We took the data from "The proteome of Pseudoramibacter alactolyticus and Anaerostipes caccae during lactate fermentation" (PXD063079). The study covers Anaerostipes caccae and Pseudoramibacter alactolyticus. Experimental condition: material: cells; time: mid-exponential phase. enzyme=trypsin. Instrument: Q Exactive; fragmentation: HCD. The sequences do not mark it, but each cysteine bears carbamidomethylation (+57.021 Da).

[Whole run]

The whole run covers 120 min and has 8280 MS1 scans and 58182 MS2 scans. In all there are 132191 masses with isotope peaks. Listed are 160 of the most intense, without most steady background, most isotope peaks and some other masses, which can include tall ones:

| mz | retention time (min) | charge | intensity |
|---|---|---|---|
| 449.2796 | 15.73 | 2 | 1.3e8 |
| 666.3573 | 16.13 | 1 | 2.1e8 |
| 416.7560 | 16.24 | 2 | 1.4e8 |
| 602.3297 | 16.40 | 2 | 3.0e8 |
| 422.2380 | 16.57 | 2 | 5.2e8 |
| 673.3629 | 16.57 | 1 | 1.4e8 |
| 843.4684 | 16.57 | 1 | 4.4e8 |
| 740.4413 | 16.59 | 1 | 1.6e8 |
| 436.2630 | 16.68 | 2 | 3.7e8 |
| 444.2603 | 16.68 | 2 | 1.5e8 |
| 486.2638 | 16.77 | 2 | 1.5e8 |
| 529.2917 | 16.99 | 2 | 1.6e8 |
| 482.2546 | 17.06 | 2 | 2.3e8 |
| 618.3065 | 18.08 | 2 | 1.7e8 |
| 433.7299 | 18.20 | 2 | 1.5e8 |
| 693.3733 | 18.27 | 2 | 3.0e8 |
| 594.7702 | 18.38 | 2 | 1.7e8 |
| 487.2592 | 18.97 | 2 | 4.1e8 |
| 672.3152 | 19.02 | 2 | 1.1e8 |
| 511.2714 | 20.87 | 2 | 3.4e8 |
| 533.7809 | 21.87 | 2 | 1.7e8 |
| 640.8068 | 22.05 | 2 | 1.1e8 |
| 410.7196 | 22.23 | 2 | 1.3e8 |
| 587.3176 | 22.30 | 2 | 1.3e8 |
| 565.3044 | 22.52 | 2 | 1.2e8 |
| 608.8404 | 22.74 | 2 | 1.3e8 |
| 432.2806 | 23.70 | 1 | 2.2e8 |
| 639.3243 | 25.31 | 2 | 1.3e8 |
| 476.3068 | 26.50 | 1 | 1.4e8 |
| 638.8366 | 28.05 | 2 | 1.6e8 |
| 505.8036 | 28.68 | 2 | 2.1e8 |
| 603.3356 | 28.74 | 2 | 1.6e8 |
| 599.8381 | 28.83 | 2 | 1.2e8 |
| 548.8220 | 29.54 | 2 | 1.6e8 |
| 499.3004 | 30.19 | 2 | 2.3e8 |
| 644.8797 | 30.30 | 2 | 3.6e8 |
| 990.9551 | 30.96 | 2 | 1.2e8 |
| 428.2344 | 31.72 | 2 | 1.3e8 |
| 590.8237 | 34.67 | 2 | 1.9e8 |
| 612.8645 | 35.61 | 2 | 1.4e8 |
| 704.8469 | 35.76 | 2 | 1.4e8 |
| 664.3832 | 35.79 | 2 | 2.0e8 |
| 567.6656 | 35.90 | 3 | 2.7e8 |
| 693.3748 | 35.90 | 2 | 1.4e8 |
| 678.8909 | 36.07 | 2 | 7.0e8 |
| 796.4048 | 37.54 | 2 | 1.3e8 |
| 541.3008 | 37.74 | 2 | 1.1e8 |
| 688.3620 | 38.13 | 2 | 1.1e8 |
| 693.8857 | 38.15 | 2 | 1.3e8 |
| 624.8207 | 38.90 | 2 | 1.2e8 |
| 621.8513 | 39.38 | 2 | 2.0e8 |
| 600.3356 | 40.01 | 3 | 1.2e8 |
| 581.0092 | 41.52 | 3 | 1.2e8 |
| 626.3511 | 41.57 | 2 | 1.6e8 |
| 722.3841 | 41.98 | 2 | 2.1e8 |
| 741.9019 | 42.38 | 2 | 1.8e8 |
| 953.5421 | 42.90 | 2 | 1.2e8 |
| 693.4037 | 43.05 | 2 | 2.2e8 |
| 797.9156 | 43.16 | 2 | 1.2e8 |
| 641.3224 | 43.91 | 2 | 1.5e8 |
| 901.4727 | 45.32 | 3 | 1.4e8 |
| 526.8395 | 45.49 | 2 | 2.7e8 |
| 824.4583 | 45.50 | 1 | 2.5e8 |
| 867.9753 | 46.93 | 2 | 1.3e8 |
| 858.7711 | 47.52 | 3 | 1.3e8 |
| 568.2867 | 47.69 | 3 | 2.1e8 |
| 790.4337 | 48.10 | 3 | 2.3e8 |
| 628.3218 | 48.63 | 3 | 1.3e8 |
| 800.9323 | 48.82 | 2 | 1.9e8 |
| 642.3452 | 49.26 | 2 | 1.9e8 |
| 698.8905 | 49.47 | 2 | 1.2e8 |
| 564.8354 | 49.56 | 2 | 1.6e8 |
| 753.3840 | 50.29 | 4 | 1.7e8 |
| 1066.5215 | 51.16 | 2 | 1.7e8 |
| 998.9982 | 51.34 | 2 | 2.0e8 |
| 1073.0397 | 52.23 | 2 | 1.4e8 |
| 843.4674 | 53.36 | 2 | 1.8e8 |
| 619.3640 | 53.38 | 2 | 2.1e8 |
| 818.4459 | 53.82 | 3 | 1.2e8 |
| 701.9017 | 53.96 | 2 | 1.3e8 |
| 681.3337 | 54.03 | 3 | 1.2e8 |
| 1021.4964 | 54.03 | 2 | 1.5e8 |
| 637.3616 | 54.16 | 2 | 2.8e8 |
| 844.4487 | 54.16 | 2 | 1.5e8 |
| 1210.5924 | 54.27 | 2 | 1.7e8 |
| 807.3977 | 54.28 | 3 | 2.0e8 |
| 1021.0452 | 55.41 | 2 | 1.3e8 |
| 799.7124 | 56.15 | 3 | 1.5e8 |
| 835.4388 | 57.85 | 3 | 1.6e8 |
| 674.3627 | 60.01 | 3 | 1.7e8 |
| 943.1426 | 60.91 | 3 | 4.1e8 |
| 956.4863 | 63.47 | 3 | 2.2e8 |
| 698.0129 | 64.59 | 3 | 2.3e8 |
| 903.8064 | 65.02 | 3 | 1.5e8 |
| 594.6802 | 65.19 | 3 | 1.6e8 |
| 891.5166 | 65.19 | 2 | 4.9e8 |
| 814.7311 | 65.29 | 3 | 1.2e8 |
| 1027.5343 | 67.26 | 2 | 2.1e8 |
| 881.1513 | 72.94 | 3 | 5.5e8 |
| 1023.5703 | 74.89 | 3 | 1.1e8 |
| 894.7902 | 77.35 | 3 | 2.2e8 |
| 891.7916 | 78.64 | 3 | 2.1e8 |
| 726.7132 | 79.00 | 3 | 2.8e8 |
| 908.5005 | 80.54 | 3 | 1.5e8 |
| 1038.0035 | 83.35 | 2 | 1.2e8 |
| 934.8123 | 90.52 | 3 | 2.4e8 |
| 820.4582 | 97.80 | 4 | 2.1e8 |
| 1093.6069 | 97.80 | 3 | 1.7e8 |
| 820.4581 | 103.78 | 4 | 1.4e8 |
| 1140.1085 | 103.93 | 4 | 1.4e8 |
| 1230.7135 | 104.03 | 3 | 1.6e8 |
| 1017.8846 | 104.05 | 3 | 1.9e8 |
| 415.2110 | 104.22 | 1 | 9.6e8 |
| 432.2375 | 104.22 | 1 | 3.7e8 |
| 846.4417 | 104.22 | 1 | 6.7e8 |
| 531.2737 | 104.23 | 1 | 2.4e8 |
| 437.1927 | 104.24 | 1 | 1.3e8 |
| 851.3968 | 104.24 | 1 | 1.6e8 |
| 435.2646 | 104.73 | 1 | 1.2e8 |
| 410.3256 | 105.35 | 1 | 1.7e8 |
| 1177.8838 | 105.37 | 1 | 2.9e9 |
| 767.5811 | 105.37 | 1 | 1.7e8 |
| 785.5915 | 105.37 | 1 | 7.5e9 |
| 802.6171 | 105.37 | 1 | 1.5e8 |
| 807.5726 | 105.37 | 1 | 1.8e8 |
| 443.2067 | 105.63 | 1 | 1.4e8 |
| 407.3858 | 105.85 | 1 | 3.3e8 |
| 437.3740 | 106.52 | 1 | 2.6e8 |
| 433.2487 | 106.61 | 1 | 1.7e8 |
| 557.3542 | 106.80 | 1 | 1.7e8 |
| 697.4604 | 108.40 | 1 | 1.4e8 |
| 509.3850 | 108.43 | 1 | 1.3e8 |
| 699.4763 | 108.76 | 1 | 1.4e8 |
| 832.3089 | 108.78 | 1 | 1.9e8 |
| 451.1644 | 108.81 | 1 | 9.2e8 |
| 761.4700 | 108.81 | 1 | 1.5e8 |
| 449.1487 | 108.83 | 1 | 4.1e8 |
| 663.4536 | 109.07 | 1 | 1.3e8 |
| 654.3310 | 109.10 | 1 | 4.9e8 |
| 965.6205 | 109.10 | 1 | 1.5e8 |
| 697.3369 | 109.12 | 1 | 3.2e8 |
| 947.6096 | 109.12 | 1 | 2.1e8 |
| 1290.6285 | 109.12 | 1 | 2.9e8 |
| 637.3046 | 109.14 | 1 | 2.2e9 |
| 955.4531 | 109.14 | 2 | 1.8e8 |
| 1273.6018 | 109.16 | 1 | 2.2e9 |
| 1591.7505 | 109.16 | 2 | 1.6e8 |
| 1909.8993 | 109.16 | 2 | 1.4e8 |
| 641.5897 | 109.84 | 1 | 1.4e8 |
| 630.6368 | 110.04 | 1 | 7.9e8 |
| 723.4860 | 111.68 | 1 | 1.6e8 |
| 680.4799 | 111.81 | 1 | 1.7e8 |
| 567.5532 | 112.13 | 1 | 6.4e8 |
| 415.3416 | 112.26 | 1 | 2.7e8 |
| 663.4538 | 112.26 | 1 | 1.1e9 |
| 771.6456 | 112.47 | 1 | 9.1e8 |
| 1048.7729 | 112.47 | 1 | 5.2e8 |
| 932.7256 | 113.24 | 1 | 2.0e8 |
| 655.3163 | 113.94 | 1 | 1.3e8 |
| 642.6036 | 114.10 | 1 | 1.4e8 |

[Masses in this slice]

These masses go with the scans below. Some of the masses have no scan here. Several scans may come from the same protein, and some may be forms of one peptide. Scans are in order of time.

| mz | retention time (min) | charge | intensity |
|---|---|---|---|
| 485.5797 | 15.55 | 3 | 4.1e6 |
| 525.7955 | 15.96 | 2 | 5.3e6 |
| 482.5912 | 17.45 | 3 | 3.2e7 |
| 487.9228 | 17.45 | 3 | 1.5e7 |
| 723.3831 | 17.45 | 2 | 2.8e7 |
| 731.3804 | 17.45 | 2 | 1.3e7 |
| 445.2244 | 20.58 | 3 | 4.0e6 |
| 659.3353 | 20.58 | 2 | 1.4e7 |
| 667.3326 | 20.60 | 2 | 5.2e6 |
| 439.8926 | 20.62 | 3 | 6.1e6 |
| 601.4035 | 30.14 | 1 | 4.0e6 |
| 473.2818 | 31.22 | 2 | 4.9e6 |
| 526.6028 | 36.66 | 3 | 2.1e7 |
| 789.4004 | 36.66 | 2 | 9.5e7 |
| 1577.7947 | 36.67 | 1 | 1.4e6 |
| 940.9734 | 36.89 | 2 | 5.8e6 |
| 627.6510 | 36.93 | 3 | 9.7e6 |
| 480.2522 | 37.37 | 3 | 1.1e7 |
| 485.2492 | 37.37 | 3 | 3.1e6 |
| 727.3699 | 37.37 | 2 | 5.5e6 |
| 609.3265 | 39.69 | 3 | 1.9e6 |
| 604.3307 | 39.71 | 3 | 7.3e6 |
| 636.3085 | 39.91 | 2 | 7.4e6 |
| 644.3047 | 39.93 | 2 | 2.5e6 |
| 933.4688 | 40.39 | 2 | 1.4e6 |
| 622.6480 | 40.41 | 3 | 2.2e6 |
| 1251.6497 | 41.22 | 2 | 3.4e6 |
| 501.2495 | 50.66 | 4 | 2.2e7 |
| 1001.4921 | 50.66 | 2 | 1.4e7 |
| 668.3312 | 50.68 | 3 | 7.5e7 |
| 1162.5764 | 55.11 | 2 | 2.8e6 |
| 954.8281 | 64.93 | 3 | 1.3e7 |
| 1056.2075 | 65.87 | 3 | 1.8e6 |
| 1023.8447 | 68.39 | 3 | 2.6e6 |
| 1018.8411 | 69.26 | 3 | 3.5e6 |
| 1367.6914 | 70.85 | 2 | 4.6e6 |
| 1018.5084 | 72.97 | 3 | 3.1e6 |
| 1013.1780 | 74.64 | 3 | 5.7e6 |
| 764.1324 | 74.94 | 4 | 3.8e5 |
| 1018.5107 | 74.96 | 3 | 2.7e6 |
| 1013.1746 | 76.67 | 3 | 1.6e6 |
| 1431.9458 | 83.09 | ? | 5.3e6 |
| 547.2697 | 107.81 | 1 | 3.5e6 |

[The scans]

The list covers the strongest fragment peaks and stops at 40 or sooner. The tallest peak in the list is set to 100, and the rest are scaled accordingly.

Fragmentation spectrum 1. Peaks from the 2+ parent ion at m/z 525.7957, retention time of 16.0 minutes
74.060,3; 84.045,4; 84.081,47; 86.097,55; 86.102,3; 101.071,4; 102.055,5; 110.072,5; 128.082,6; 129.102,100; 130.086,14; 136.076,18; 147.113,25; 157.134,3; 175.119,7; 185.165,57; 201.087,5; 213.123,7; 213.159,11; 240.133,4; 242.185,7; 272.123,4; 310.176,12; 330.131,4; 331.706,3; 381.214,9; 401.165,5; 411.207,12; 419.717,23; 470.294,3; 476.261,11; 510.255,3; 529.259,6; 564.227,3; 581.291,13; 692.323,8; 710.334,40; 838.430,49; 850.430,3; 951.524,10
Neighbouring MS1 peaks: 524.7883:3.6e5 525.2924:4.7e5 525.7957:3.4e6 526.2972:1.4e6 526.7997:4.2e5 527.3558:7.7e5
Sequences that fit: {"VLKEAEAYK": "secure"}
From: Pyruvate:ferredoxin oxidoreductase (nifJ, E6MEU9)
Peak assignments:
mz,ion
147.113,y1
310.176,y2
381.214,y3
510.255,y4
581.291,y5
710.334,y6
838.430,y7
419.717,y7(2+)
476.261,y8(2+)
213.159,b2
470.294,b4
129.102,y1-18
130.086,y1-17
692.323,y6-18
411.207,y7-17(2+)
185.165,a2
201.087,int(EA)
242.185,int(LK)
272.123,int(AEA)
330.131,int(EAE)
401.165,int(EAEA)
84.045,immonium E-18
84.081,immonium K-17
86.097,immonium L/I
102.055,immonium E
136.076,immonium Y

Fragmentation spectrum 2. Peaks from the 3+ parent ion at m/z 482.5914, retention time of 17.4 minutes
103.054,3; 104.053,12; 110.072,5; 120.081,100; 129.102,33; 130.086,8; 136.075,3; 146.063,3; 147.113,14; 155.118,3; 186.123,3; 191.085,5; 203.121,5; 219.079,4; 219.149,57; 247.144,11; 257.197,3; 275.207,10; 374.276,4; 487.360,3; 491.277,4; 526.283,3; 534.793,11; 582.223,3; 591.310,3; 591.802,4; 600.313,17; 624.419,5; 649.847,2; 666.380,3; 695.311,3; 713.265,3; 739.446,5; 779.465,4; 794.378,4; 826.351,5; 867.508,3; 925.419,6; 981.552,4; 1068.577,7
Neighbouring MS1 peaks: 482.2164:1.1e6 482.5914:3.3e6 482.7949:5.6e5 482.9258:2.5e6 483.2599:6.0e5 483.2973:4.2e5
Sequences that fit: {"FVMSNQDHLVKK": "secure"}
From: Pyruvate:ferredoxin oxidoreductase (nifJ, E6MEU9)
Peak assignments:
mz,ion
147.113,y1
275.207,y2
374.276,y3
487.360,y4
624.419,y5
739.446,y6
867.508,y7
981.552,y8
491.277,y8(2+)
1068.577,y9
534.793,y9(2+)
600.313,y10(2+)
649.847,y11(2+)
247.144,b2
129.102,y1-18
130.086,y1-17
257.197,y2-18
526.283,y9-17(2+)
591.310,y10-18(2+)
591.802,y10-17(2+)
219.149,a2
191.085,int(MS-28)
219.079,int(MS)
104.053,immonium M
110.072,immonium H
120.081,immonium F

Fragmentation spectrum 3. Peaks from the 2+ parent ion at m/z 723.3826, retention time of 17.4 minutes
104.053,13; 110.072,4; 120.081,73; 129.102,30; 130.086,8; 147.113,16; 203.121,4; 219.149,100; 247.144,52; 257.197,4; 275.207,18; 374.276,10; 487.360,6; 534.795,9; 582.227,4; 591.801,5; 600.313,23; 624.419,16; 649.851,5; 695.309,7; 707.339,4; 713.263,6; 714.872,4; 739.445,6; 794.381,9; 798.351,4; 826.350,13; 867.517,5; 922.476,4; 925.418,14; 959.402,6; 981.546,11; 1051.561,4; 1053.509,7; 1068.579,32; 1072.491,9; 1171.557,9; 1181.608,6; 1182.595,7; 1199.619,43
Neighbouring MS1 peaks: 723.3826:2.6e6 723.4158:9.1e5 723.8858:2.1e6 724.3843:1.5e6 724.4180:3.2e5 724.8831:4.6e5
Same neutral mass as scan 2, at another charge and at about the same time. Shared peaks include scan 2's y4, y5, y6, y8, y9, y9(2+), y10(2+) and y11(2+).
Sequences that fit: {"FVMSNQDHLVKK": "secure"}
From: Pyruvate:ferredoxin oxidoreductase (nifJ, E6MEU9)
Peak assignments:
mz,ion
147.113,y1
275.207,y2
374.276,y3
487.360,y4
624.419,y5
739.445,y6
981.546,y8
1068.579,y9
534.795,y9(2+)
1199.619,y10
600.313,y10(2+)
649.851,y11(2+)
247.144,b2
959.402,b8
1072.491,b9
1171.557,b10
129.102,y1-18
130.086,y1-17
257.197,y2-18
1051.561,y9-17
1181.608,y10-18
1182.595,y10-17
591.801,y10-17(2+)
219.149,a2
714.872,parent-17(2+)
104.053,immonium M
110.072,immonium H
120.081,immonium F

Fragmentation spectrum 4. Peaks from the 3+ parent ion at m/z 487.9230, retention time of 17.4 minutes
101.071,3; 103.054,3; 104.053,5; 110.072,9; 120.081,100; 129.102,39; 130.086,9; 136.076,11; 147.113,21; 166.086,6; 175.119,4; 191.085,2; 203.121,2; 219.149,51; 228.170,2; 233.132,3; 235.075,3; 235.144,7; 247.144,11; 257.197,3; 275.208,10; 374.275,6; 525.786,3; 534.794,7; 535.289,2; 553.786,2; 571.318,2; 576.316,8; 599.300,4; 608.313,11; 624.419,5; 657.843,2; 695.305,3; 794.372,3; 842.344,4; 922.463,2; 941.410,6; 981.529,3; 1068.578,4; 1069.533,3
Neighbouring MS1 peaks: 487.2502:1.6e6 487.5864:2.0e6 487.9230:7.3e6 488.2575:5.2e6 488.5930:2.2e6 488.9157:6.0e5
Compared with scan 2, the neutral mass is about 15.99 Da heavier. Recurring here: that scan's b2, y1, y2, y3, y5, y9 and y9(2+). Shifted by that mass, divided by the ion's charge: scan 2's y10(2+) to 608.313, y11(2+) to 657.843.
Sequences that fit: {"FVM(ox)SNQDHLVKK": "secure"}
From: Pyruvate:ferredoxin oxidoreductase (nifJ, E6MEU9)
Peak assignments:
mz,ion
147.113,y1
275.208,y2
374.275,y3
624.419,y5
1068.578,y9
534.794,y9(2+)
608.313,y10(2+)
657.843,y11(2+)
247.144,b2
129.102,y1-18
130.086,y1-17
257.197,y2-18
525.786,y9-18(2+)
576.316,y10-64(2+)
599.300,y10-18(2+)
219.149,a2
228.170,int(VK)
235.075,int(M(ox)S)
101.071,immonium Q
104.053,immonium M
110.072,immonium H
120.081,immonium F

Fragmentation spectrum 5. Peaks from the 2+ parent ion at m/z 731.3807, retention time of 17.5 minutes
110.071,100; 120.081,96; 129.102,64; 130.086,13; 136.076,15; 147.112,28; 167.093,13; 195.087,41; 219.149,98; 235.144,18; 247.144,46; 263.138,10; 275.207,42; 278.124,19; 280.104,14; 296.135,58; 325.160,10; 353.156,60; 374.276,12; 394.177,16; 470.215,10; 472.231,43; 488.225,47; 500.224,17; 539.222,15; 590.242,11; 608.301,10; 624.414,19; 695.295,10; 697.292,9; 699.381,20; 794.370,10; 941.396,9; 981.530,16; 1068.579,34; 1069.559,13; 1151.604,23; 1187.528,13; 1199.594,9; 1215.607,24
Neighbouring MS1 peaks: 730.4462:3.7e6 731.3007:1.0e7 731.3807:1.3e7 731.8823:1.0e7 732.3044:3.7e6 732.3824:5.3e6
The same neutral mass as scan 4, in a different charge state and at about the same time. Shared peaks include that scan's b2, y1, y2, y3, y5, y9 and y10(2+).
Sequences that fit: {"FVM(ox)SNQDHLVKK": "secure"}
From: Pyruvate:ferredoxin oxidoreductase (nifJ, E6MEU9)
Peak assignments:
mz,ion
147.112,y1
275.207,y2
374.276,y3
624.414,y5
981.530,y8
1068.579,y9
1215.607,y10
608.301,y10(2+)
247.144,b2
394.177,b3
1187.528,b10
129.102,y1-18
130.086,y1-17
1151.604,y10-64
219.149,a2
699.381,parent-64(2+)
110.071,immonium H
120.081,immonium F

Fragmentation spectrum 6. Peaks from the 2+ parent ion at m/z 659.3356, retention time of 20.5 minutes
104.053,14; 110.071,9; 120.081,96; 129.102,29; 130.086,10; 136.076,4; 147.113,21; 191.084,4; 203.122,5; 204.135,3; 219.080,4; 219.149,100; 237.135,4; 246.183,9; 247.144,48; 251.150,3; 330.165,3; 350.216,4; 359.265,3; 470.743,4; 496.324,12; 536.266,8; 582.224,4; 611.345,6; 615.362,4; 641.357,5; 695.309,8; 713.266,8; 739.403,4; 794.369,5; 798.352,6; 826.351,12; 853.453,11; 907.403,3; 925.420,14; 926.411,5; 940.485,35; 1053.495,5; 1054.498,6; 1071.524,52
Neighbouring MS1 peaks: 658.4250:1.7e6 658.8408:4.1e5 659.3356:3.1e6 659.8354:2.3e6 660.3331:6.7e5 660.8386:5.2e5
Compared with scan 3, the neutral mass is about 128.09 Da lighter. Recurring here: scan 3's b2 and y1. Moved by the same mass: scan 3's y3 to 246.183 (y2 here), y4 to 359.265 (y3 here), y5 to 496.324 (y4 here), y6 to 611.345 (y5 here), y8 to 853.453 (y7 here).
Sequences that fit: {"FVMSNQDHLVK": "secure"}
From: Pyruvate:ferredoxin oxidoreductase (nifJ, E6MEU9)
Peak assignments:
mz,ion
147.113,y1
246.183,y2
359.265,y3
496.324,y4
611.345,y5
739.403,y6
853.453,y7
940.485,y8
470.743,y8(2+)
1071.524,y9
536.266,y9(2+)
247.144,b2
129.102,y1-18
130.086,y1-17
219.149,a2
191.084,int(MS-28)
219.080,int(MS)
251.150,int(HL)
350.216,int(HLV)
104.053,immonium M
110.071,immonium H
120.081,immonium F

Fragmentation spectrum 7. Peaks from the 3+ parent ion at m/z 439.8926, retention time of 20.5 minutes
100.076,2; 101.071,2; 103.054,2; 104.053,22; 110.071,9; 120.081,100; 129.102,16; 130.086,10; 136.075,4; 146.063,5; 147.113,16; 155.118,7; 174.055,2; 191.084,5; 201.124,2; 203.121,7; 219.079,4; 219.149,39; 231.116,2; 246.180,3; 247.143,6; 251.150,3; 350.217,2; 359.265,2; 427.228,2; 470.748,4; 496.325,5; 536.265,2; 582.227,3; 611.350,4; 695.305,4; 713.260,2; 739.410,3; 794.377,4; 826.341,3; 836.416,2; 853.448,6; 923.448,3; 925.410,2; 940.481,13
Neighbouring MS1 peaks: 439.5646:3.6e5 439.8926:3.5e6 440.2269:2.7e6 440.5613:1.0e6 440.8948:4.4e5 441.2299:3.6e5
The same neutral mass as scan 6, at another charge and at about the same time. Shared peaks include that scan's y3, y4, y5, y6, y7, y8, y8(2+) and y9(2+).
Sequences that fit: {"FVMSNQDHLVK": "secure"}
From: Pyruvate:ferredoxin oxidoreductase (nifJ, E6MEU9)
Peak assignments:
mz,ion
147.113,y1
246.180,y2
359.265,y3
496.325,y4
611.350,y5
739.410,y6
853.448,y7
427.228,y7(2+)
940.481,y8
470.748,y8(2+)
536.265,y9(2+)
247.143,b2
129.102,y1-18
130.086,y1-17
836.416,y7-17
923.448,y8-17
219.149,a2
191.084,int(MS-28)
203.121,int(VM-28)
219.079,int(MS)
231.116,int(VM)
251.150,int(HL)
350.217,int(HLV)
101.071,immonium Q
104.053,immonium M
110.071,immonium H
120.081,immonium F

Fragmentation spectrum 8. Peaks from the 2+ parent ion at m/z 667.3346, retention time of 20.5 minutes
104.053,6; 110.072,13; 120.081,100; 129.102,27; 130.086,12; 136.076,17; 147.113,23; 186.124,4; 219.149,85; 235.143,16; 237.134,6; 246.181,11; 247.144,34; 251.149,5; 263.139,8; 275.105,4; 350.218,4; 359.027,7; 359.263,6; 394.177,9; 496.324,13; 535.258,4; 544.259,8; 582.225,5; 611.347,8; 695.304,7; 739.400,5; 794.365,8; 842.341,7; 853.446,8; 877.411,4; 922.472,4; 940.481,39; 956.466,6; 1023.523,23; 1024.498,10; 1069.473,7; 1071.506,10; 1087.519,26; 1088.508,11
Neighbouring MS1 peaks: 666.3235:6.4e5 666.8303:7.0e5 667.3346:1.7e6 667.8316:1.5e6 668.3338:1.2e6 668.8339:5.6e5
Relative to scan 6, this peptide measures about 16.00 Da heavier. The peaks in common include scan 6's y1, y2, y3, y4, y5, y6, y7 and y8. Moved by the same mass, divided by the ion's charge: scan 6's y9 to 1087.519, y9(2+) to 544.259.
Sequences that fit: {"FVM(ox)SNQDHLVK": "secure"}
From: Pyruvate:ferredoxin oxidoreductase (nifJ, E6MEU9)
Peak assignments:
mz,ion
147.113,y1
246.181,y2
359.263,y3
496.324,y4
611.347,y5
739.400,y6
853.446,y7
940.481,y8
1087.519,y9
544.259,y9(2+)
247.144,b2
394.177,b3
129.102,y1-18
130.086,y1-17
922.472,y8-18
1023.523,y9-64
535.258,y9-18(2+)
219.149,a2
251.149,int(HL)
350.218,int(HLV)
104.053,immonium M
110.072,immonium H
120.081,immonium F

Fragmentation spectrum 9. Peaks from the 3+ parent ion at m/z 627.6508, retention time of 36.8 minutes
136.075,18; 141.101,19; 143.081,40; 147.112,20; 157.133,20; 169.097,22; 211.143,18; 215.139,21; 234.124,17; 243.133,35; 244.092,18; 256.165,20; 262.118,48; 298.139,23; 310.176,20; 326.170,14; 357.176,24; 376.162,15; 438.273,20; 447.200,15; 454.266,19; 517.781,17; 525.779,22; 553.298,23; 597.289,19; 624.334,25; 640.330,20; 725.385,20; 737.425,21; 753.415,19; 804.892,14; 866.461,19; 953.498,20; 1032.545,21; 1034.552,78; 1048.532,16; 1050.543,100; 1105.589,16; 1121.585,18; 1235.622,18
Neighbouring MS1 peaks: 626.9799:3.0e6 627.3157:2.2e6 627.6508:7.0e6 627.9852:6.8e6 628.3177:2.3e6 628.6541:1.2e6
Sequences that fit: {"AALENFNAP(ox)AELADKYK": "uncertain"}
From: Pyruvate:ferredoxin oxidoreductase (nifJ, E6MEU9), if the peptide is right
Peak assignments:
mz,ion
147.112,y1
310.176,y2
438.273,y3
553.298,y4
624.334,y5
737.425,y6
866.461,y7
1050.543,y9
525.779,y9(2+)
1121.585,y10
1235.622,y11
143.081,b2
256.165,b3
1032.545,y9-18
215.139,int(LE-28)
234.124,int(NF-28)
243.133,int(LE)
244.092,int(EN)
262.118,int(NF)
357.176,int(LEN)
376.162,int(NFN)
447.200,int(NFNA)
136.075,immonium Y

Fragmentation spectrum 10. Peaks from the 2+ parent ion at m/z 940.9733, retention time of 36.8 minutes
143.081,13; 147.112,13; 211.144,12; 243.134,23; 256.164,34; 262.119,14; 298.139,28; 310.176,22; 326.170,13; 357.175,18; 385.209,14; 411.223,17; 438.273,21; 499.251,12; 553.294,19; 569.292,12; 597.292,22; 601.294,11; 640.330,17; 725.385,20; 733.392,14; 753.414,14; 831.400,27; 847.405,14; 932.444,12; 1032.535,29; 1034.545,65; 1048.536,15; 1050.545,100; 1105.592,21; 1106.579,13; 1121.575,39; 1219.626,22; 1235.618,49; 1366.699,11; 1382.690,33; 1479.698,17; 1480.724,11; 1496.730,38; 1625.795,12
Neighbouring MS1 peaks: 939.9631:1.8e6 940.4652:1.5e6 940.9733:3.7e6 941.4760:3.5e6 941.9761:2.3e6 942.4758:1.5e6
Sequences that fit: not identified

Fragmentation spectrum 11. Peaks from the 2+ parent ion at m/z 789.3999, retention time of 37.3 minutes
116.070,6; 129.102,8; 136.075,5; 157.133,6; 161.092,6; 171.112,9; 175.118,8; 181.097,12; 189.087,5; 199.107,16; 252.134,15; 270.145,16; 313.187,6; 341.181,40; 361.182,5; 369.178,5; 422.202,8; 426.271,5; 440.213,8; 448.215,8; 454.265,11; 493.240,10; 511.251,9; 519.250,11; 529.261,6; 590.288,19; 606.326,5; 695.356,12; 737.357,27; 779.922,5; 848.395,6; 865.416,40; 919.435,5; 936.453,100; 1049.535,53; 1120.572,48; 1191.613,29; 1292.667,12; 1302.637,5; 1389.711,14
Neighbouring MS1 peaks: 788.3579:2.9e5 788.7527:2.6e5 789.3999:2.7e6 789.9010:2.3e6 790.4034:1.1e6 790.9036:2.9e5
Sequences that fit: {"STPTAAIAQFAASGER": "secure"}
From: Pyruvate:ferredoxin oxidoreductase (nifJ, E6MEU9)
Peak assignments:
mz,ion
175.118,y1
361.182,y3
448.215,y4
519.250,y5
590.288,y6
737.357,y7
865.416,y8
936.453,y9
1049.535,y10
1120.572,y11
1191.613,y12
1292.667,y13
1389.711,y14
695.356,y14(2+)
189.087,b2
529.261,b6
848.395,y8-17
369.178,b4-18
440.213,b5-18
511.251,b6-18
161.092,a2
171.112,int(TP-28)
181.097,int(TP-18)
199.107,int(TP)
252.134,int(PTA-18)
270.145,int(PTA)
313.187,int(IAQ)
341.181,int(PTAA)
454.265,int(PTAAI)

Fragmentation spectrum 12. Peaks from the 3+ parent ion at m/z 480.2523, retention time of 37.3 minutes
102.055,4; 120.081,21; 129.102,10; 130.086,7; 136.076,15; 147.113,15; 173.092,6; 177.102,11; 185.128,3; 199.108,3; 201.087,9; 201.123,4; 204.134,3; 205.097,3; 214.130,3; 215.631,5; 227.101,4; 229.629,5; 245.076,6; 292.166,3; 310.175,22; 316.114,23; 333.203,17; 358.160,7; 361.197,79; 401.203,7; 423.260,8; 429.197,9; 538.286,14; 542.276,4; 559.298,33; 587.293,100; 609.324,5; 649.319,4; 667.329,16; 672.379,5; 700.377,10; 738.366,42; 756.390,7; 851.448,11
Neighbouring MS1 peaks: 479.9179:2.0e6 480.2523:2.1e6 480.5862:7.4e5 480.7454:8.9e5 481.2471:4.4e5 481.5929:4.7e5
Sequences that fit: {"RGFPEIAEDLYK isolated at M+1": "secure"}
From: Pyruvate:ferredoxin oxidoreductase (nifJ, E6MEU9)
Peak assignments:
mz,ion
147.113,y1
310.175,y2
423.260,y3
538.286,y4
667.329,y5
738.366,y6
851.448,y7
214.130,b2
361.197,b3
229.629,b4(2+)
587.293,b5
700.377,b6
129.102,y1-18
130.086,y1-17
292.166,y2-18
649.319,y5-18
333.203,a3
559.298,a5
672.379,a6
173.092,int(AE-28)
177.102,int(GF-28)
185.128,int(IA)
199.108,int(PE-28)
201.087,int(AE)
205.097,int(GF)
227.101,int(PE)
245.076,int(ED)
316.114,int(AED)
358.160,int(EDL)
429.197,int(IAED)
102.055,immonium E
120.081,immonium F
136.076,immonium Y

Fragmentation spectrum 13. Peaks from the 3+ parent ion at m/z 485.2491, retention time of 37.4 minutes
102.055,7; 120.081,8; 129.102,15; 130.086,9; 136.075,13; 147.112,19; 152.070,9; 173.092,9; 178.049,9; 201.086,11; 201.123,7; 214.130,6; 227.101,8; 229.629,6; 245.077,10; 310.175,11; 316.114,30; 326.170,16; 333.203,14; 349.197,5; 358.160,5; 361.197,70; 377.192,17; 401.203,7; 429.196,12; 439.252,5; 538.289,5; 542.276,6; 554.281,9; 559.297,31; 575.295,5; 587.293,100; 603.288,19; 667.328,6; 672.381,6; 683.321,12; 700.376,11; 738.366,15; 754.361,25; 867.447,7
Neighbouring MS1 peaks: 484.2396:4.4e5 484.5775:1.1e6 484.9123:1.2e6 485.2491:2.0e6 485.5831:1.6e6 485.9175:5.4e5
Sequences that fit: none found

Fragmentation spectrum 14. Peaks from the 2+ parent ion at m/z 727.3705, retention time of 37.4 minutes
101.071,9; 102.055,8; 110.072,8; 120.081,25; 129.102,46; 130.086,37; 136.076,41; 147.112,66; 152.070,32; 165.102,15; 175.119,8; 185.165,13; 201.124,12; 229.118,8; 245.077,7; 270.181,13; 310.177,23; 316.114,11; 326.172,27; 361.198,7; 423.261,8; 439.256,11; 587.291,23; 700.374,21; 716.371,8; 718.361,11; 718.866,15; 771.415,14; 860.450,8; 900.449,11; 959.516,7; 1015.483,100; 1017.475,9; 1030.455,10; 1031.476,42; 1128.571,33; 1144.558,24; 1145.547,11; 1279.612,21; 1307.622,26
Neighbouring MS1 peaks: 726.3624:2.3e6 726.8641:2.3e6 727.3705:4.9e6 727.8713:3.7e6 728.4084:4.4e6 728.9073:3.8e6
Sequences that fit: unknown

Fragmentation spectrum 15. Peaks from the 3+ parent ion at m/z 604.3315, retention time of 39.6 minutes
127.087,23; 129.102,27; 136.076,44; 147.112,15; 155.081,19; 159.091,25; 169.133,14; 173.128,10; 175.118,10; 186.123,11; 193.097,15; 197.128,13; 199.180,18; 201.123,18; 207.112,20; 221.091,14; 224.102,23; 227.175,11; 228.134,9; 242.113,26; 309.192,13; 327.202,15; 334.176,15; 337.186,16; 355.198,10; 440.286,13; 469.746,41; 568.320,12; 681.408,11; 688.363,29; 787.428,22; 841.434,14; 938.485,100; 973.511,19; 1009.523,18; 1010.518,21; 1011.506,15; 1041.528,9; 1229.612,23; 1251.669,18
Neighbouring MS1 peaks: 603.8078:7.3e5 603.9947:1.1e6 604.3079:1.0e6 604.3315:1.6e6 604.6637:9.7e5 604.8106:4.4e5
Sequences that fit: {"GPSLIIGYAPCINHGIK isolated at M+1": "secure"}
From: Pyruvate:ferredoxin oxidoreductase (nifJ, E6MEU9)
Peak assignments:
mz,ion
147.112,y1
568.320,y5
681.408,y6
841.434,y7
938.485,y8
469.746,y8(2+)
1009.523,y9
1229.612,y11
155.081,b2
242.113,b3
355.198,b4
129.102,y1-18
224.102,b3-18
337.186,b4-18
127.087,a2
327.202,a4
173.128,int(SL-28)
193.097,int(GY-28)
199.180,int(LI-28)
201.123,int(SL)
221.091,int(GY)
227.175,int(LI)
228.134,int(IN)
334.176,int(IGY)
136.076,immonium Y
1010.518,y9 13C

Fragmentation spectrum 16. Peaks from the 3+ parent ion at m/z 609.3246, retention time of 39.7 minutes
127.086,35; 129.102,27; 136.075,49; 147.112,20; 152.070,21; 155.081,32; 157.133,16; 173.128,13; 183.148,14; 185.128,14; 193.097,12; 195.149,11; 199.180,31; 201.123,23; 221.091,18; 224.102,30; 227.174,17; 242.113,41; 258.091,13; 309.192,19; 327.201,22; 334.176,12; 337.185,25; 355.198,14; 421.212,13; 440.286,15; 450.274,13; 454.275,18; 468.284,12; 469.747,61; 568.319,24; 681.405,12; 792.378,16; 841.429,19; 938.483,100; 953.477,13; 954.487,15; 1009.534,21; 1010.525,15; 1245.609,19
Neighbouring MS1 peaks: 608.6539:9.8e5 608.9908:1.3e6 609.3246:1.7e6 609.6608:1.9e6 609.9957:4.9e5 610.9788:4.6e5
Sequences that fit: unknown

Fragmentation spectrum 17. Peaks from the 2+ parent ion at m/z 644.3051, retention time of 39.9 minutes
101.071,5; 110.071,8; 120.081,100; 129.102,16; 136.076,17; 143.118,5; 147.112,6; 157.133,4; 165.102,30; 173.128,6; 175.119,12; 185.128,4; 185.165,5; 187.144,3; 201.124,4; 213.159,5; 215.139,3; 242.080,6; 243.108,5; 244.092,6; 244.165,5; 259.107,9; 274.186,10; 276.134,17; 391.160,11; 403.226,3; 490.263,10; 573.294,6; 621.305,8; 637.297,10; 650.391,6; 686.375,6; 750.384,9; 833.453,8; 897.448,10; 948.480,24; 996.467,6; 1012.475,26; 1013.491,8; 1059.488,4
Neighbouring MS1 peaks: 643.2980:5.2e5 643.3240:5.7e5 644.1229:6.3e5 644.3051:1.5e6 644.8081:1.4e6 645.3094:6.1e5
Sequences that fit: {"FQDFIM(ox)SEVR": "secure"}
From: Pyruvate:ferredoxin oxidoreductase (nifJ, E6MEU9)
Peak assignments:
mz,ion
175.119,y1
274.186,y2
403.226,y3
490.263,y4
637.297,y5
750.384,y6
897.448,y7
1012.475,y8
276.134,b2
391.160,b3
833.453,y7-64
948.480,y8-64
259.107,b2-17
244.092,int(QD)
101.071,immonium Q
120.081,immonium F

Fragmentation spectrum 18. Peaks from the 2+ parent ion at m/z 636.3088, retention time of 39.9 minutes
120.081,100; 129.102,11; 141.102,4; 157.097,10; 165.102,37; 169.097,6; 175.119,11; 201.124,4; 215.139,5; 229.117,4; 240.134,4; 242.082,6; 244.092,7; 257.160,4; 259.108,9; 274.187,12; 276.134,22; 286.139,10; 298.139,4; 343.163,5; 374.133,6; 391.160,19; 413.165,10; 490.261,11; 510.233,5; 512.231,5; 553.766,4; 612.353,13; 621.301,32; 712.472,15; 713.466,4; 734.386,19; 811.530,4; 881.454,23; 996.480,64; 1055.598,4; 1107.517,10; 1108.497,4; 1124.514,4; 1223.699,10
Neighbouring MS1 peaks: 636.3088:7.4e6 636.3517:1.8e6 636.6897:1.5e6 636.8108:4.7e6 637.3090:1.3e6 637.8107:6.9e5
Relative to scan 17, this peptide measures about 15.99 Da lighter. Recurring here: that scan's b2, b3, y1, y2 and y4. Shifted by that mass: scan 17's y5 to 621.301, y6 to 734.386, y7 to 881.454, y8 to 996.480.
Sequences that fit: {"FQDFIMSEVR": "secure"}
From: Pyruvate:ferredoxin oxidoreductase (nifJ, E6MEU9)
Peak assignments:
mz,ion
175.119,y1
274.187,y2
490.261,y4
621.301,y5
734.386,y6
881.454,y7
996.480,y8
276.134,b2
391.160,b3
257.160,y2-17
1107.517,y9-17
553.766,y9-18(2+)
259.108,b2-17
374.133,b3-17
201.124,int(EV-28)
229.117,int(EV)
244.092,int(QD)
120.081,immonium F

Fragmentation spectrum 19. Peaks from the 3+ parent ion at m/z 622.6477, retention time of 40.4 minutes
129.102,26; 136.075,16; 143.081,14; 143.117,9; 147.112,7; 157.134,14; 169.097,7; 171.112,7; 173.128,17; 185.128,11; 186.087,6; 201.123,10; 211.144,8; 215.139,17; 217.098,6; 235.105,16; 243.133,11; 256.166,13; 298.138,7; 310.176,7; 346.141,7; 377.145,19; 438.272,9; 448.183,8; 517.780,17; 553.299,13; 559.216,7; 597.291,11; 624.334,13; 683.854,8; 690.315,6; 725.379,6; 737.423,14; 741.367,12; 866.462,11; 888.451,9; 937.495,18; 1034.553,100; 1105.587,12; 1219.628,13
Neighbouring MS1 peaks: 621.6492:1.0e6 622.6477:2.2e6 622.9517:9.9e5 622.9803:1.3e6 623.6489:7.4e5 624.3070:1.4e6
Sequences that fit: {"AALEN(deam)FNAPAELADKYK": "secure"}
From: Pyruvate:ferredoxin oxidoreductase (nifJ, E6MEU9)
Peak assignments:
mz,ion
147.112,y1
310.176,y2
438.272,y3
553.299,y4
624.334,y5
737.423,y6
866.462,y7
937.495,y8
1034.553,y9
517.780,y9(2+)
1105.587,y10
1219.628,y11
683.854,y12(2+)
741.367,y13(2+)
143.081,b2
256.166,b3
129.102,y1-18
157.134,int(AL-28)
169.097,int(AP)
185.128,int(AL)
186.087,int(NA)
215.139,int(LE-28)
243.133,int(LE)
298.138,int(PAE)
377.145,int(N(deam)FN)
448.183,int(N(deam)FNA)
597.291,int(PAELAD)
136.075,immonium Y

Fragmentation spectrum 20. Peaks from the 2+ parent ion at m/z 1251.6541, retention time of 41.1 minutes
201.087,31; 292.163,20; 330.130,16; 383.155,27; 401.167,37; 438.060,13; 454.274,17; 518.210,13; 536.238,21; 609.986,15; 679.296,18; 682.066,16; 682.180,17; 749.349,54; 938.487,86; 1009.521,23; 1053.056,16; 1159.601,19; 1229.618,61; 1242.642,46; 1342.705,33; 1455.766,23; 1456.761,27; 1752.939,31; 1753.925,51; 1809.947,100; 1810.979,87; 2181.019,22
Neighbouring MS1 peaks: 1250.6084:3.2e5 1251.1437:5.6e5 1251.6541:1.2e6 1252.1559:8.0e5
Sequences that fit: {"EAEAYKGPSLIIGYAPCINHGIK isolated at M+1": "secure"}
From: Pyruvate:ferredoxin oxidoreductase (nifJ, E6MEU9)
Peak assignments:
mz,ion
454.274,y4
938.487,y8
1009.521,y9
1229.618,y11
1342.705,y12
1455.766,y13
1752.939,y16
1809.947,y17
201.087,b2
330.130,b3
401.167,b4
749.349,b7
1159.601,b11
383.155,b4-18
1242.642,parent-17(2+)
292.163,int(YK)
679.296,int(PCINHG)
1456.761,y13 13C

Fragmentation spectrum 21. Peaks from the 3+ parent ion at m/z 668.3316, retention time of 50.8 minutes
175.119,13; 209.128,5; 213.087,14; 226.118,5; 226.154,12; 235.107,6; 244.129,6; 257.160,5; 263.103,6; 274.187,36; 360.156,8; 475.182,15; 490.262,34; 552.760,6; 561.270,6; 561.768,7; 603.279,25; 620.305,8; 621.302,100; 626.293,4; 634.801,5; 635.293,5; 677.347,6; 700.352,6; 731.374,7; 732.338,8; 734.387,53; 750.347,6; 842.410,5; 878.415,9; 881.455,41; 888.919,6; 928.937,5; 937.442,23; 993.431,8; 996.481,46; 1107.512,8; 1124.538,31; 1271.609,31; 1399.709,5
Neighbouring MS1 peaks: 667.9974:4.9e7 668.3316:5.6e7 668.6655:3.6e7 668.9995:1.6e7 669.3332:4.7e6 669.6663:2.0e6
Sequences that fit: {"KPDFDKFQDFIMSEVR isolated at M+1": "secure"}
From: Pyruvate:ferredoxin oxidoreductase (nifJ, E6MEU9)
Peak assignments:
mz,ion
175.119,y1
274.187,y2
490.262,y4
621.302,y5
734.387,y6
881.455,y7
996.481,y8
1124.538,y9
1271.609,y10
1399.709,y11
700.352,y11(2+)
888.919,y14(2+)
937.442,y15(2+)
226.154,b2
603.279,b5
731.374,b6
561.270,b9(2+)
634.801,b10(2+)
257.160,y2-17
1107.512,y9-17
928.937,y15-17(2+)
209.128,b2-17
626.293,b10-17(2+)
213.087,int(PD)
235.107,int(DF-28)
244.129,int(DK)
263.103,int(DF)
360.156,int(PDF)
475.182,int(PDFD)
750.347,int(PDFDKF)
561.768,b9(2+) 13C

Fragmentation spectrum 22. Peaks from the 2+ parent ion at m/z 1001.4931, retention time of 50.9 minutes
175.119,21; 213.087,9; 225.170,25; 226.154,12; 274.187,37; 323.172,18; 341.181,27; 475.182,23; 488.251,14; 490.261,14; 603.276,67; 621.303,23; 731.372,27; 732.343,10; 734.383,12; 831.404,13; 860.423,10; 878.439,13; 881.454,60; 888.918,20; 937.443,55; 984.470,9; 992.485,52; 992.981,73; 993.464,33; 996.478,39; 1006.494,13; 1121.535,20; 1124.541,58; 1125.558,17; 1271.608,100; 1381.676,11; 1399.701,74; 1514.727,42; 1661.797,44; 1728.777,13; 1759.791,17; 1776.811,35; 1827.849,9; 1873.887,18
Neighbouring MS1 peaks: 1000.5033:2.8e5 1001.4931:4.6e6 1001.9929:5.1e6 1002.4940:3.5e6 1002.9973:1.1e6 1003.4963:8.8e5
Against scan 18, the neutral mass is about 730.37 Da heavier. Recurring here: that scan's y1, y2, y4, y5, y6, y7 and y8. Shifted by that mass: that scan's b2 to 1006.494 (b8 here), b3 to 1121.535 (b9 here).
Sequences that fit: {"KPDFDKFQDFIMSEVR": "secure"}
From: Pyruvate:ferredoxin oxidoreductase (nifJ, E6MEU9)
Peak assignments:
mz,ion
175.119,y1
274.187,y2
490.261,y4
621.303,y5
734.383,y6
881.454,y7
996.478,y8
1124.541,y9
1271.608,y10
1399.701,y11
1514.727,y12
1661.797,y13
831.404,y13(2+)
1776.811,y14
888.918,y14(2+)
1873.887,y15
937.443,y15(2+)
226.154,b2
341.181,b3
488.251,b4
603.276,b5
731.372,b6
878.439,b7
1006.494,b8
1121.535,b9
1381.676,b11
1728.777,b14
1827.849,b15
1759.791,y14-17
323.172,b3-18
860.423,b7-18
992.485,parent-18(2+)
992.981,parent-17(2+)
213.087,int(PD)
475.182,int(PDFD)

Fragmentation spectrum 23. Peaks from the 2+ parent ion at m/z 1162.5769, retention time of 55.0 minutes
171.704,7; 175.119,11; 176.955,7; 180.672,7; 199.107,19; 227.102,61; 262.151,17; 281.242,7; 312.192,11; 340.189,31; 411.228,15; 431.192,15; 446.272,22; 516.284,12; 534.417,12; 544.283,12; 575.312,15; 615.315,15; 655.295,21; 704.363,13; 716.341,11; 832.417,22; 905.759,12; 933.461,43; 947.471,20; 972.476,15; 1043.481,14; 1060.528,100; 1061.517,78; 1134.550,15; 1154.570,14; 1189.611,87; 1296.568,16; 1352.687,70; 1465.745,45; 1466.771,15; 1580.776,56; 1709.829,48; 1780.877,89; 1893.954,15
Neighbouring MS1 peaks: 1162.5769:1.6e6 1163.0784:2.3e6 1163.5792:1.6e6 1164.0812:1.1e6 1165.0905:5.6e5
Sequences that fit: {"GFPEIAEDLYKQTQEEAISR": "secure"}
From: Pyruvate:ferredoxin oxidoreductase (nifJ, E6MEU9)
Peak assignments:
mz,ion
175.119,y1
262.151,y2
446.272,y4
575.312,y5
704.363,y6
832.417,y7
933.461,y8
1061.517,y9
1189.611,y10
1352.687,y11
1465.745,y12
1580.776,y13
1709.829,y14
1780.877,y15
1893.954,y16
947.471,y16(2+)
1060.528,y18(2+)
431.192,b4
544.283,b5
615.315,b6
972.476,b9
516.284,a5
199.107,int(PE-28)
227.102,int(PE)
340.189,int(PEI)
655.295,int(PEIAED)

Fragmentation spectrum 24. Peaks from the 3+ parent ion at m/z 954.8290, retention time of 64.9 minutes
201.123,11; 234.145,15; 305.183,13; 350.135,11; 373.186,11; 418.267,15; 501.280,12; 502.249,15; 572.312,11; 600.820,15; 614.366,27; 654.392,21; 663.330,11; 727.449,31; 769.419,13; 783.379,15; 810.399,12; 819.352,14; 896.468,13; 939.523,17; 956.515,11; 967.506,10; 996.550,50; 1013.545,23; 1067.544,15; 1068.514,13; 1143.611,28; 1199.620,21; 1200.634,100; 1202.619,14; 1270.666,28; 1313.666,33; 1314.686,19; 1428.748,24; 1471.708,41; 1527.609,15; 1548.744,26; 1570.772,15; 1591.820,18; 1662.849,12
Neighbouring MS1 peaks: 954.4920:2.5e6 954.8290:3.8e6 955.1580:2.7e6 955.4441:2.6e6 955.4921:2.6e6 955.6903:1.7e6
Sequences that fit: {"KSVWIIGGDGWAYDIGFGGLDHVLASK isolated at M+1": "secure"}
From: Pyruvate:ferredoxin oxidoreductase (nifJ, E6MEU9)
Peak assignments:
mz,ion
234.145,y2
305.183,y3
418.267,y4
654.392,y6
769.419,y7
939.523,y9
996.550,y10
1143.611,y11
572.312,y11(2+)
1200.634,y12
600.820,y12(2+)
1428.748,y14
1591.820,y15
1662.849,y16
501.280,b4
614.366,b5
727.449,b6
956.515,b9
1013.545,b10
1199.620,b11
1270.666,b12
1548.744,b14
1314.686,b25(2+)
201.123,y4-17(2+)
350.135,int(AYD)
373.186,int(SVW)

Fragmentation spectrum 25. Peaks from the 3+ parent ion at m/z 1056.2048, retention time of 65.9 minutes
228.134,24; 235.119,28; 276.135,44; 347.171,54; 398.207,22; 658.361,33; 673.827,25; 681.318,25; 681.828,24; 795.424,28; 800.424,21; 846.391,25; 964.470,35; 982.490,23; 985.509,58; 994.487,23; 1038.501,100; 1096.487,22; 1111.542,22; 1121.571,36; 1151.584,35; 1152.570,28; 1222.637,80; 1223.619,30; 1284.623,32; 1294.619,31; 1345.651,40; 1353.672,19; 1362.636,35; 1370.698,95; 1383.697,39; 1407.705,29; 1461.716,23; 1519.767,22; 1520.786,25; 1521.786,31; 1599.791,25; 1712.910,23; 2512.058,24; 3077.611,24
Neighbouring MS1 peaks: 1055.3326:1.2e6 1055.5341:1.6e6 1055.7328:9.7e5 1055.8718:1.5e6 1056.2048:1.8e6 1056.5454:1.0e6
Sequences that fit: {"KDLGMIAATYGYVYVAQVAIGADKNQFMK isolated at M+1": "uncertain", "KDLGMIAATYGYVYVAQ(deam)VAIGADKNQFMK": "outside chance"}
The 1 Da shift has two readings: isotope or deamidation.
From: Pyruvate:ferredoxin oxidoreductase (nifJ, E6MEU9)
Peak assignments (best match):
mz,ion
795.424,y6
398.207,y6(2+)
1038.501,y9
1151.584,y10
1222.637,y11
1520.786,y14
658.361,b6
800.424,b8
1121.571,b11
1284.623,b12
1383.697,b13
964.470,y8-17
1521.786,y14 13C

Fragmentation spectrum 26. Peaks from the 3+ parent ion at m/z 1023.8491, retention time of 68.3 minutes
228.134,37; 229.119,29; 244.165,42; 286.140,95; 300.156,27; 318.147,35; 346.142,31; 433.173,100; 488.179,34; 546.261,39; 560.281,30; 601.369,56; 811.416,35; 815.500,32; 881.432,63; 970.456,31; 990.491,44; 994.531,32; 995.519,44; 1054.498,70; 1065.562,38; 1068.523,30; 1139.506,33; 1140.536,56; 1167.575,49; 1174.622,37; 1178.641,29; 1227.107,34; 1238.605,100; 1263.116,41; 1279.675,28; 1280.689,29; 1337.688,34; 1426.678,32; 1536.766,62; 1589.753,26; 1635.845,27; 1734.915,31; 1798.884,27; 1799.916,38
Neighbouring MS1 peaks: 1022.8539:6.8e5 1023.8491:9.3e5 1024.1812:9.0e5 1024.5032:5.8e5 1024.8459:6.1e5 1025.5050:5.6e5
Sequences that fit: {"DLGM(ox)IAATYGYVYVAQVAIGADKNQFM(ox)K": "probable"}
From: Pyruvate:ferredoxin oxidoreductase (nifJ, E6MEU9)
Peak assignments:
mz,ion
811.416,y6
1054.498,y9
1167.575,y10
1238.605,y11
1337.688,y12
1536.766,y14
1635.845,y15
1798.884,y16
1227.107,y22(2+)
229.119,b2
286.140,b3
433.173,b4
546.261,b5
990.491,y9-64
1174.622,y11-64
1734.915,y16-64
228.134,int(QV)
318.147,int(LGM(ox))

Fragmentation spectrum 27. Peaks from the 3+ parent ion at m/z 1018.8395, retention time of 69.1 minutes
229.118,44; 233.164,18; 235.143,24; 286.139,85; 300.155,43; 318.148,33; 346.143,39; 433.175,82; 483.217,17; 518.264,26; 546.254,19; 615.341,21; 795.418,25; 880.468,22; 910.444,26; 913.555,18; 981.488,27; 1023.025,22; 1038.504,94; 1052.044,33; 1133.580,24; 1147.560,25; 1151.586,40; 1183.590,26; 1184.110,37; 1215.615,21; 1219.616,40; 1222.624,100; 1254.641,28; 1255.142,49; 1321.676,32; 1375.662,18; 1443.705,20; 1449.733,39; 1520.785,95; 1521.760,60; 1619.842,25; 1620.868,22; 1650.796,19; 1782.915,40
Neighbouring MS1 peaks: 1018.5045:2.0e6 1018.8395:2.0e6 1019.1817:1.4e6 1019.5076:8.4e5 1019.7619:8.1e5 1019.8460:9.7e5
Sequences that fit: {"DLGM(ox)IAATYGYVYVAQVAIGADKNQFMK isolated at M+1": "favoured"}
From: Pyruvate:ferredoxin oxidoreductase (nifJ, E6MEU9), if the peptide is right
Peak assignments:
mz,ion
795.418,y6
910.444,y7
981.488,y8
1038.504,y9
1151.586,y10
1222.624,y11
1321.676,y12
1449.733,y13
1520.785,y14
1619.842,y15
1782.915,y16
1023.025,y18(2+)
1183.590,y21(2+)
1254.641,y23(2+)
229.118,b2
286.139,b3
433.175,b4
546.254,b5
1133.580,y10-18
518.264,a5
318.148,int(LGM(ox))
1255.142,y23(2+) 13C

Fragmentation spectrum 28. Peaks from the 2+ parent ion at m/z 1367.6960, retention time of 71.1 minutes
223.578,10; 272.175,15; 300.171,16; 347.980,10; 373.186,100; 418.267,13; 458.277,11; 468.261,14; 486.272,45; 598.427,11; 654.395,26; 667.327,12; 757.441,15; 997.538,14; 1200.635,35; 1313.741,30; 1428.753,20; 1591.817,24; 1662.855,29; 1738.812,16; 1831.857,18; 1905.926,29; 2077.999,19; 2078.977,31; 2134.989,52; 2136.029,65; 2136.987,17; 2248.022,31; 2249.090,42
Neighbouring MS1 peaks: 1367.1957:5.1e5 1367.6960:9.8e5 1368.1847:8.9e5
Sequences that fit: {"SVWIIGGDGWAYDIGFGGLDHVLASK isolated at M+1": "probable"}
From: Pyruvate:ferredoxin oxidoreductase (nifJ, E6MEU9)
Peak assignments:
mz,ion
418.267,y4
654.395,y6
1200.635,y12
1428.753,y14
1591.817,y15
1662.855,y16
2077.999,y20
373.186,b3
486.272,b4
468.261,b4-18
458.277,a4
272.175,int(WI-28)
300.171,int(WI)

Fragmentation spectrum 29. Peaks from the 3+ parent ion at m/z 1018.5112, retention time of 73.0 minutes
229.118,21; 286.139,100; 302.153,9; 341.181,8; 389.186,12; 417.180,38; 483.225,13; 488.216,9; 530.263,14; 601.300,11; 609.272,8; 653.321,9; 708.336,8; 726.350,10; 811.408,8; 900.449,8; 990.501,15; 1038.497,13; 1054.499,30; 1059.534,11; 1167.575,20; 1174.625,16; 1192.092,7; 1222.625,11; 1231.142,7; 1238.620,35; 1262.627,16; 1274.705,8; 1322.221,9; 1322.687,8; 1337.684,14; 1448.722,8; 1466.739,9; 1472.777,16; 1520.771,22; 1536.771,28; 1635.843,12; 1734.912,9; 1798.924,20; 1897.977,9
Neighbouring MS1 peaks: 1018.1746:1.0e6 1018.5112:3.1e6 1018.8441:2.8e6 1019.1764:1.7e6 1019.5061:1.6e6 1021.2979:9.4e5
Compared with scan 26, the neutral mass is about 16.01 Da lighter. The peaks in common include that scan's b3, y6, y9, y10, y11, y12, y14 and y15.
Sequences that fit: {"DLGMIAATYGYVYVAQVAIGADKNQFM(ox)K": "secure"}
From: Pyruvate:ferredoxin oxidoreductase (nifJ, E6MEU9)
Peak assignments:
mz,ion
811.408,y6
1054.499,y9
1167.575,y10
1238.620,y11
1337.684,y12
1536.771,y14
1635.843,y15
1798.924,y16
1897.977,y17
1059.534,y19(2+)
1262.627,y23(2+)
229.118,b2
286.139,b3
417.180,b4
530.263,b5
601.300,b6
990.501,y9-64
1174.625,y11-64
1448.722,y13-17
1472.777,y14-64
1734.912,y16-64
389.186,a4
302.153,int(LGM)
483.225,int(YGYV)

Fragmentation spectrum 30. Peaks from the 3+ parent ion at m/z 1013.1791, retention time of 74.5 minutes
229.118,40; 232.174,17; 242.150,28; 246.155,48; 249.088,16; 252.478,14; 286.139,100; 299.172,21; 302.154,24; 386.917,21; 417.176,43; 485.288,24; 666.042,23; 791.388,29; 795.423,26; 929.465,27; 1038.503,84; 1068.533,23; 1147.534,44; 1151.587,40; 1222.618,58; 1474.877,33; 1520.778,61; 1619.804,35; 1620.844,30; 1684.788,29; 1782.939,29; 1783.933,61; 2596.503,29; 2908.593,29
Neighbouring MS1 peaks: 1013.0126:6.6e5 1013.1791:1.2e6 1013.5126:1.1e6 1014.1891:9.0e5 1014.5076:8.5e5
Compared with scan 29, this peptide measures about 16.00 Da lighter. Shared peaks include scan 29's b2, b3 and b4. Shifted by that mass: that scan's y6 to 795.423, y9 to 1038.503, y10 to 1151.587, y11 to 1222.618, y14 to 1520.778.
Sequences that fit: {"DLGMIAATYGYVYVAQVAIGADKNQFMK": "probable"}
From: Pyruvate:ferredoxin oxidoreductase (nifJ, E6MEU9)
Peak assignments:
mz,ion
795.423,y6
1038.503,y9
1151.587,y10
1222.618,y11
1520.778,y14
1782.939,y16
229.118,b2
286.139,b3
417.176,b4
242.150,int(AIG)
299.172,int(VAQ)
302.154,int(LGM)
1783.933,y16 13C

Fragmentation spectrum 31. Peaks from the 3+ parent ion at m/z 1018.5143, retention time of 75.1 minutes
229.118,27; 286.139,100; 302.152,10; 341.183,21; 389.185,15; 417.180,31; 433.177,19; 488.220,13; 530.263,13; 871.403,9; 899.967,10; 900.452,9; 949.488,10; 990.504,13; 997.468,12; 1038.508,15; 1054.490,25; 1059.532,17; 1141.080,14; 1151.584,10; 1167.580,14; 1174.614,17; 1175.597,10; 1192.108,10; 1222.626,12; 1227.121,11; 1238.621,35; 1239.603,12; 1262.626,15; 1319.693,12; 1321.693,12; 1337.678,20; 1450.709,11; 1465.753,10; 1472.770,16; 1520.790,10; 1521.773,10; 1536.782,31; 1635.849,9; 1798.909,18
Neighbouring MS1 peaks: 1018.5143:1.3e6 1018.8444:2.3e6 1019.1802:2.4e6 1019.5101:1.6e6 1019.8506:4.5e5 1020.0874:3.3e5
The same precursor as scan 29, but 2 min later. Shared peaks include scan 29's y10, y11, y12, y14, y15, y16, y19(2+) and y23(2+).
Sequences that fit: {"DLGMIAATYGYVYVAQVAIGADKNQFM(ox)K": "secure"}
From: Pyruvate:ferredoxin oxidoreductase (nifJ, E6MEU9)
Peak assignments:
mz,ion
997.468,y8
1054.490,y9
1167.580,y10
1238.621,y11
1337.678,y12
1465.753,y13
1536.782,y14
1635.849,y15
1798.909,y16
899.967,y16(2+)
949.488,y17(2+)
1059.532,y19(2+)
1141.080,y20(2+)
1227.121,y22(2+)
1262.626,y23(2+)
229.118,b2
286.139,b3
417.180,b4
530.263,b5
990.504,y9-64
1174.614,y11-64
1319.693,y12-18
389.185,a4
302.152,int(LGM)

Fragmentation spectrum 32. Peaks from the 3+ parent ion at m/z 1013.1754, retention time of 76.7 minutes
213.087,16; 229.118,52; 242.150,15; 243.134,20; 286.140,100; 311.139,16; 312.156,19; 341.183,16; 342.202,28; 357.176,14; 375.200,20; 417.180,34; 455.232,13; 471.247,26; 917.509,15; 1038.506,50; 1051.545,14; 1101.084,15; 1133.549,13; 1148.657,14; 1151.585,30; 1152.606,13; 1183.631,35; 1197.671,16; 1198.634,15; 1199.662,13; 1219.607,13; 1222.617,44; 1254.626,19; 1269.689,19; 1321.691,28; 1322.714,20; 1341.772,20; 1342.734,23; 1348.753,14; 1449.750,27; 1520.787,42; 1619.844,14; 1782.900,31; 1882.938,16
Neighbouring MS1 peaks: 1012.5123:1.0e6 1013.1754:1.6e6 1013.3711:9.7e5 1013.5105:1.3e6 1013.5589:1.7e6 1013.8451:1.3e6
Same precursor as scan 30, but 2 min later. The peaks in common include that scan's b2, b3, b4, y9, y10, y11 and y14.
Sequences that fit: {"DLGMIAATYGYVYVAQVAIGADKNQFMK": "probable"}
From: Pyruvate:ferredoxin oxidoreductase (nifJ, E6MEU9)
Peak assignments:
mz,ion
1038.506,y9
1151.585,y10
1222.617,y11
1321.691,y12
1449.750,y13
1520.787,y14
1619.844,y15
1051.545,y19(2+)
1254.626,y23(2+)
229.118,b2
286.140,b3
417.180,b4
242.150,int(AIG)
357.176,int(IGAD)

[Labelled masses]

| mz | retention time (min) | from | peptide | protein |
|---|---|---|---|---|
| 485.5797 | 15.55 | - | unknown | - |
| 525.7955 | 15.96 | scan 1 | VLKEAEAYK | nifJ |
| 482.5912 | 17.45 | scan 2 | FVMSNQDHLVKK | nifJ |
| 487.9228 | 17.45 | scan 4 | FVM(ox)SNQDHLVKK | nifJ |
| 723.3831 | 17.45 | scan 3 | FVMSNQDHLVKK | nifJ |
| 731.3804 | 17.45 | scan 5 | FVM(ox)SNQDHLVKK | nifJ |
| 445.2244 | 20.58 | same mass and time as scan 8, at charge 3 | FVM(ox)SNQDHLVK | nifJ |
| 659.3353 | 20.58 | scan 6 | FVMSNQDHLVK | nifJ |
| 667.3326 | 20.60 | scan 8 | FVM(ox)SNQDHLVK | nifJ |
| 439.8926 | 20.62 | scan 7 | FVMSNQDHLVK | nifJ |
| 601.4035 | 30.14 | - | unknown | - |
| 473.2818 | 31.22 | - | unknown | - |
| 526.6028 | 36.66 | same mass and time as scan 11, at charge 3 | STPTAAIAQFAASGER | nifJ |
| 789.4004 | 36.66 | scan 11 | STPTAAIAQFAASGER | nifJ |
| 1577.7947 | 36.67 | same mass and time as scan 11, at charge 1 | STPTAAIAQFAASGER | nifJ |
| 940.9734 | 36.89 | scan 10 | unknown | - |
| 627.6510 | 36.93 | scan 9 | AALENFNAP(ox)AELADKYK (uncertain) | nifJ, if the peptide is right |
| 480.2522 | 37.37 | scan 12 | RGFPEIAEDLYK isolated at M+1 | nifJ |
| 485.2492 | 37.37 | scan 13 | unknown | - |
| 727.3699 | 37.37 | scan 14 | unknown | - |
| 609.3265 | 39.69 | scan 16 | unknown | - |
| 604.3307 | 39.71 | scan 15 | GPSLIIGYAPCINHGIK isolated at M+1 | nifJ |
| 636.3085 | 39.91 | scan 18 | FQDFIMSEVR | nifJ |
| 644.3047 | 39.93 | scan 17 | FQDFIM(ox)SEVR | nifJ |
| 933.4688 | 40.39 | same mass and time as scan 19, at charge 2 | AALEN(deam)FNAPAELADKYK | nifJ |
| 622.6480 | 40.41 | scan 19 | AALEN(deam)FNAPAELADKYK | nifJ |
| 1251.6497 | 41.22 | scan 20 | EAEAYKGPSLIIGYAPCINHGIK isolated at M+1 | nifJ |
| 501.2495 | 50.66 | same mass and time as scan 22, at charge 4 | KPDFDKFQDFIMSEVR | nifJ |
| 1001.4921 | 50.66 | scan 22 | KPDFDKFQDFIMSEVR | nifJ |
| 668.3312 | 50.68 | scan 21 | KPDFDKFQDFIMSEVR isolated at M+1 | nifJ |
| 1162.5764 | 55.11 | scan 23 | GFPEIAEDLYKQTQEEAISR | nifJ |
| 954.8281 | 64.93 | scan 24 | KSVWIIGGDGWAYDIGFGGLDHVLASK isolated at M+1 | nifJ |
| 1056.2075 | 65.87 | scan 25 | KDLGMIAATYGYVYVAQVAIGADKNQFMK isolated at M+1 (uncertain) | nifJ |
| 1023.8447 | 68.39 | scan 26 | DLGM(ox)IAATYGYVYVAQVAIGADKNQFM(ox)K | nifJ |
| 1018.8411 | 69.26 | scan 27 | DLGM(ox)IAATYGYVYVAQVAIGADKNQFMK isolated at M+1 (uncertain) | nifJ, if the peptide is right |
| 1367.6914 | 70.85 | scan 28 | SVWIIGGDGWAYDIGFGGLDHVLASK isolated at M+1 | nifJ |
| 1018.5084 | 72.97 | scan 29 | DLGMIAATYGYVYVAQVAIGADKNQFM(ox)K | nifJ |
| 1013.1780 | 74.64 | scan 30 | DLGMIAATYGYVYVAQVAIGADKNQFMK | nifJ |
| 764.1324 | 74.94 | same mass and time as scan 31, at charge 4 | DLGMIAATYGYVYVAQVAIGADKNQFM(ox)K | nifJ |
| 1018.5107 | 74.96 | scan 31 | DLGMIAATYGYVYVAQVAIGADKNQFM(ox)K | nifJ |
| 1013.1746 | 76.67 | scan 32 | DLGMIAATYGYVYVAQVAIGADKNQFMK | nifJ |
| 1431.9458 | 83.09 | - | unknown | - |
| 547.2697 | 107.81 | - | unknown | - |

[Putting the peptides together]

- Scans 1, 2, 3, 4, 5, 6, 7, 8, 11, 12, 15, 17, 18, 19, 20, 21, 22, 23, 24, 25, 26, 28, 29, 30, 31 and 32: 15 peptides of Pyruvate:ferredoxin oxidoreductase (nifJ, E6MEU9). These scans cover residues 937-991, 1014-1029, 1033-1087, 1125-1140 and 1146-1166 of its 1175 residues. Scans 9 and 27 may belong here too.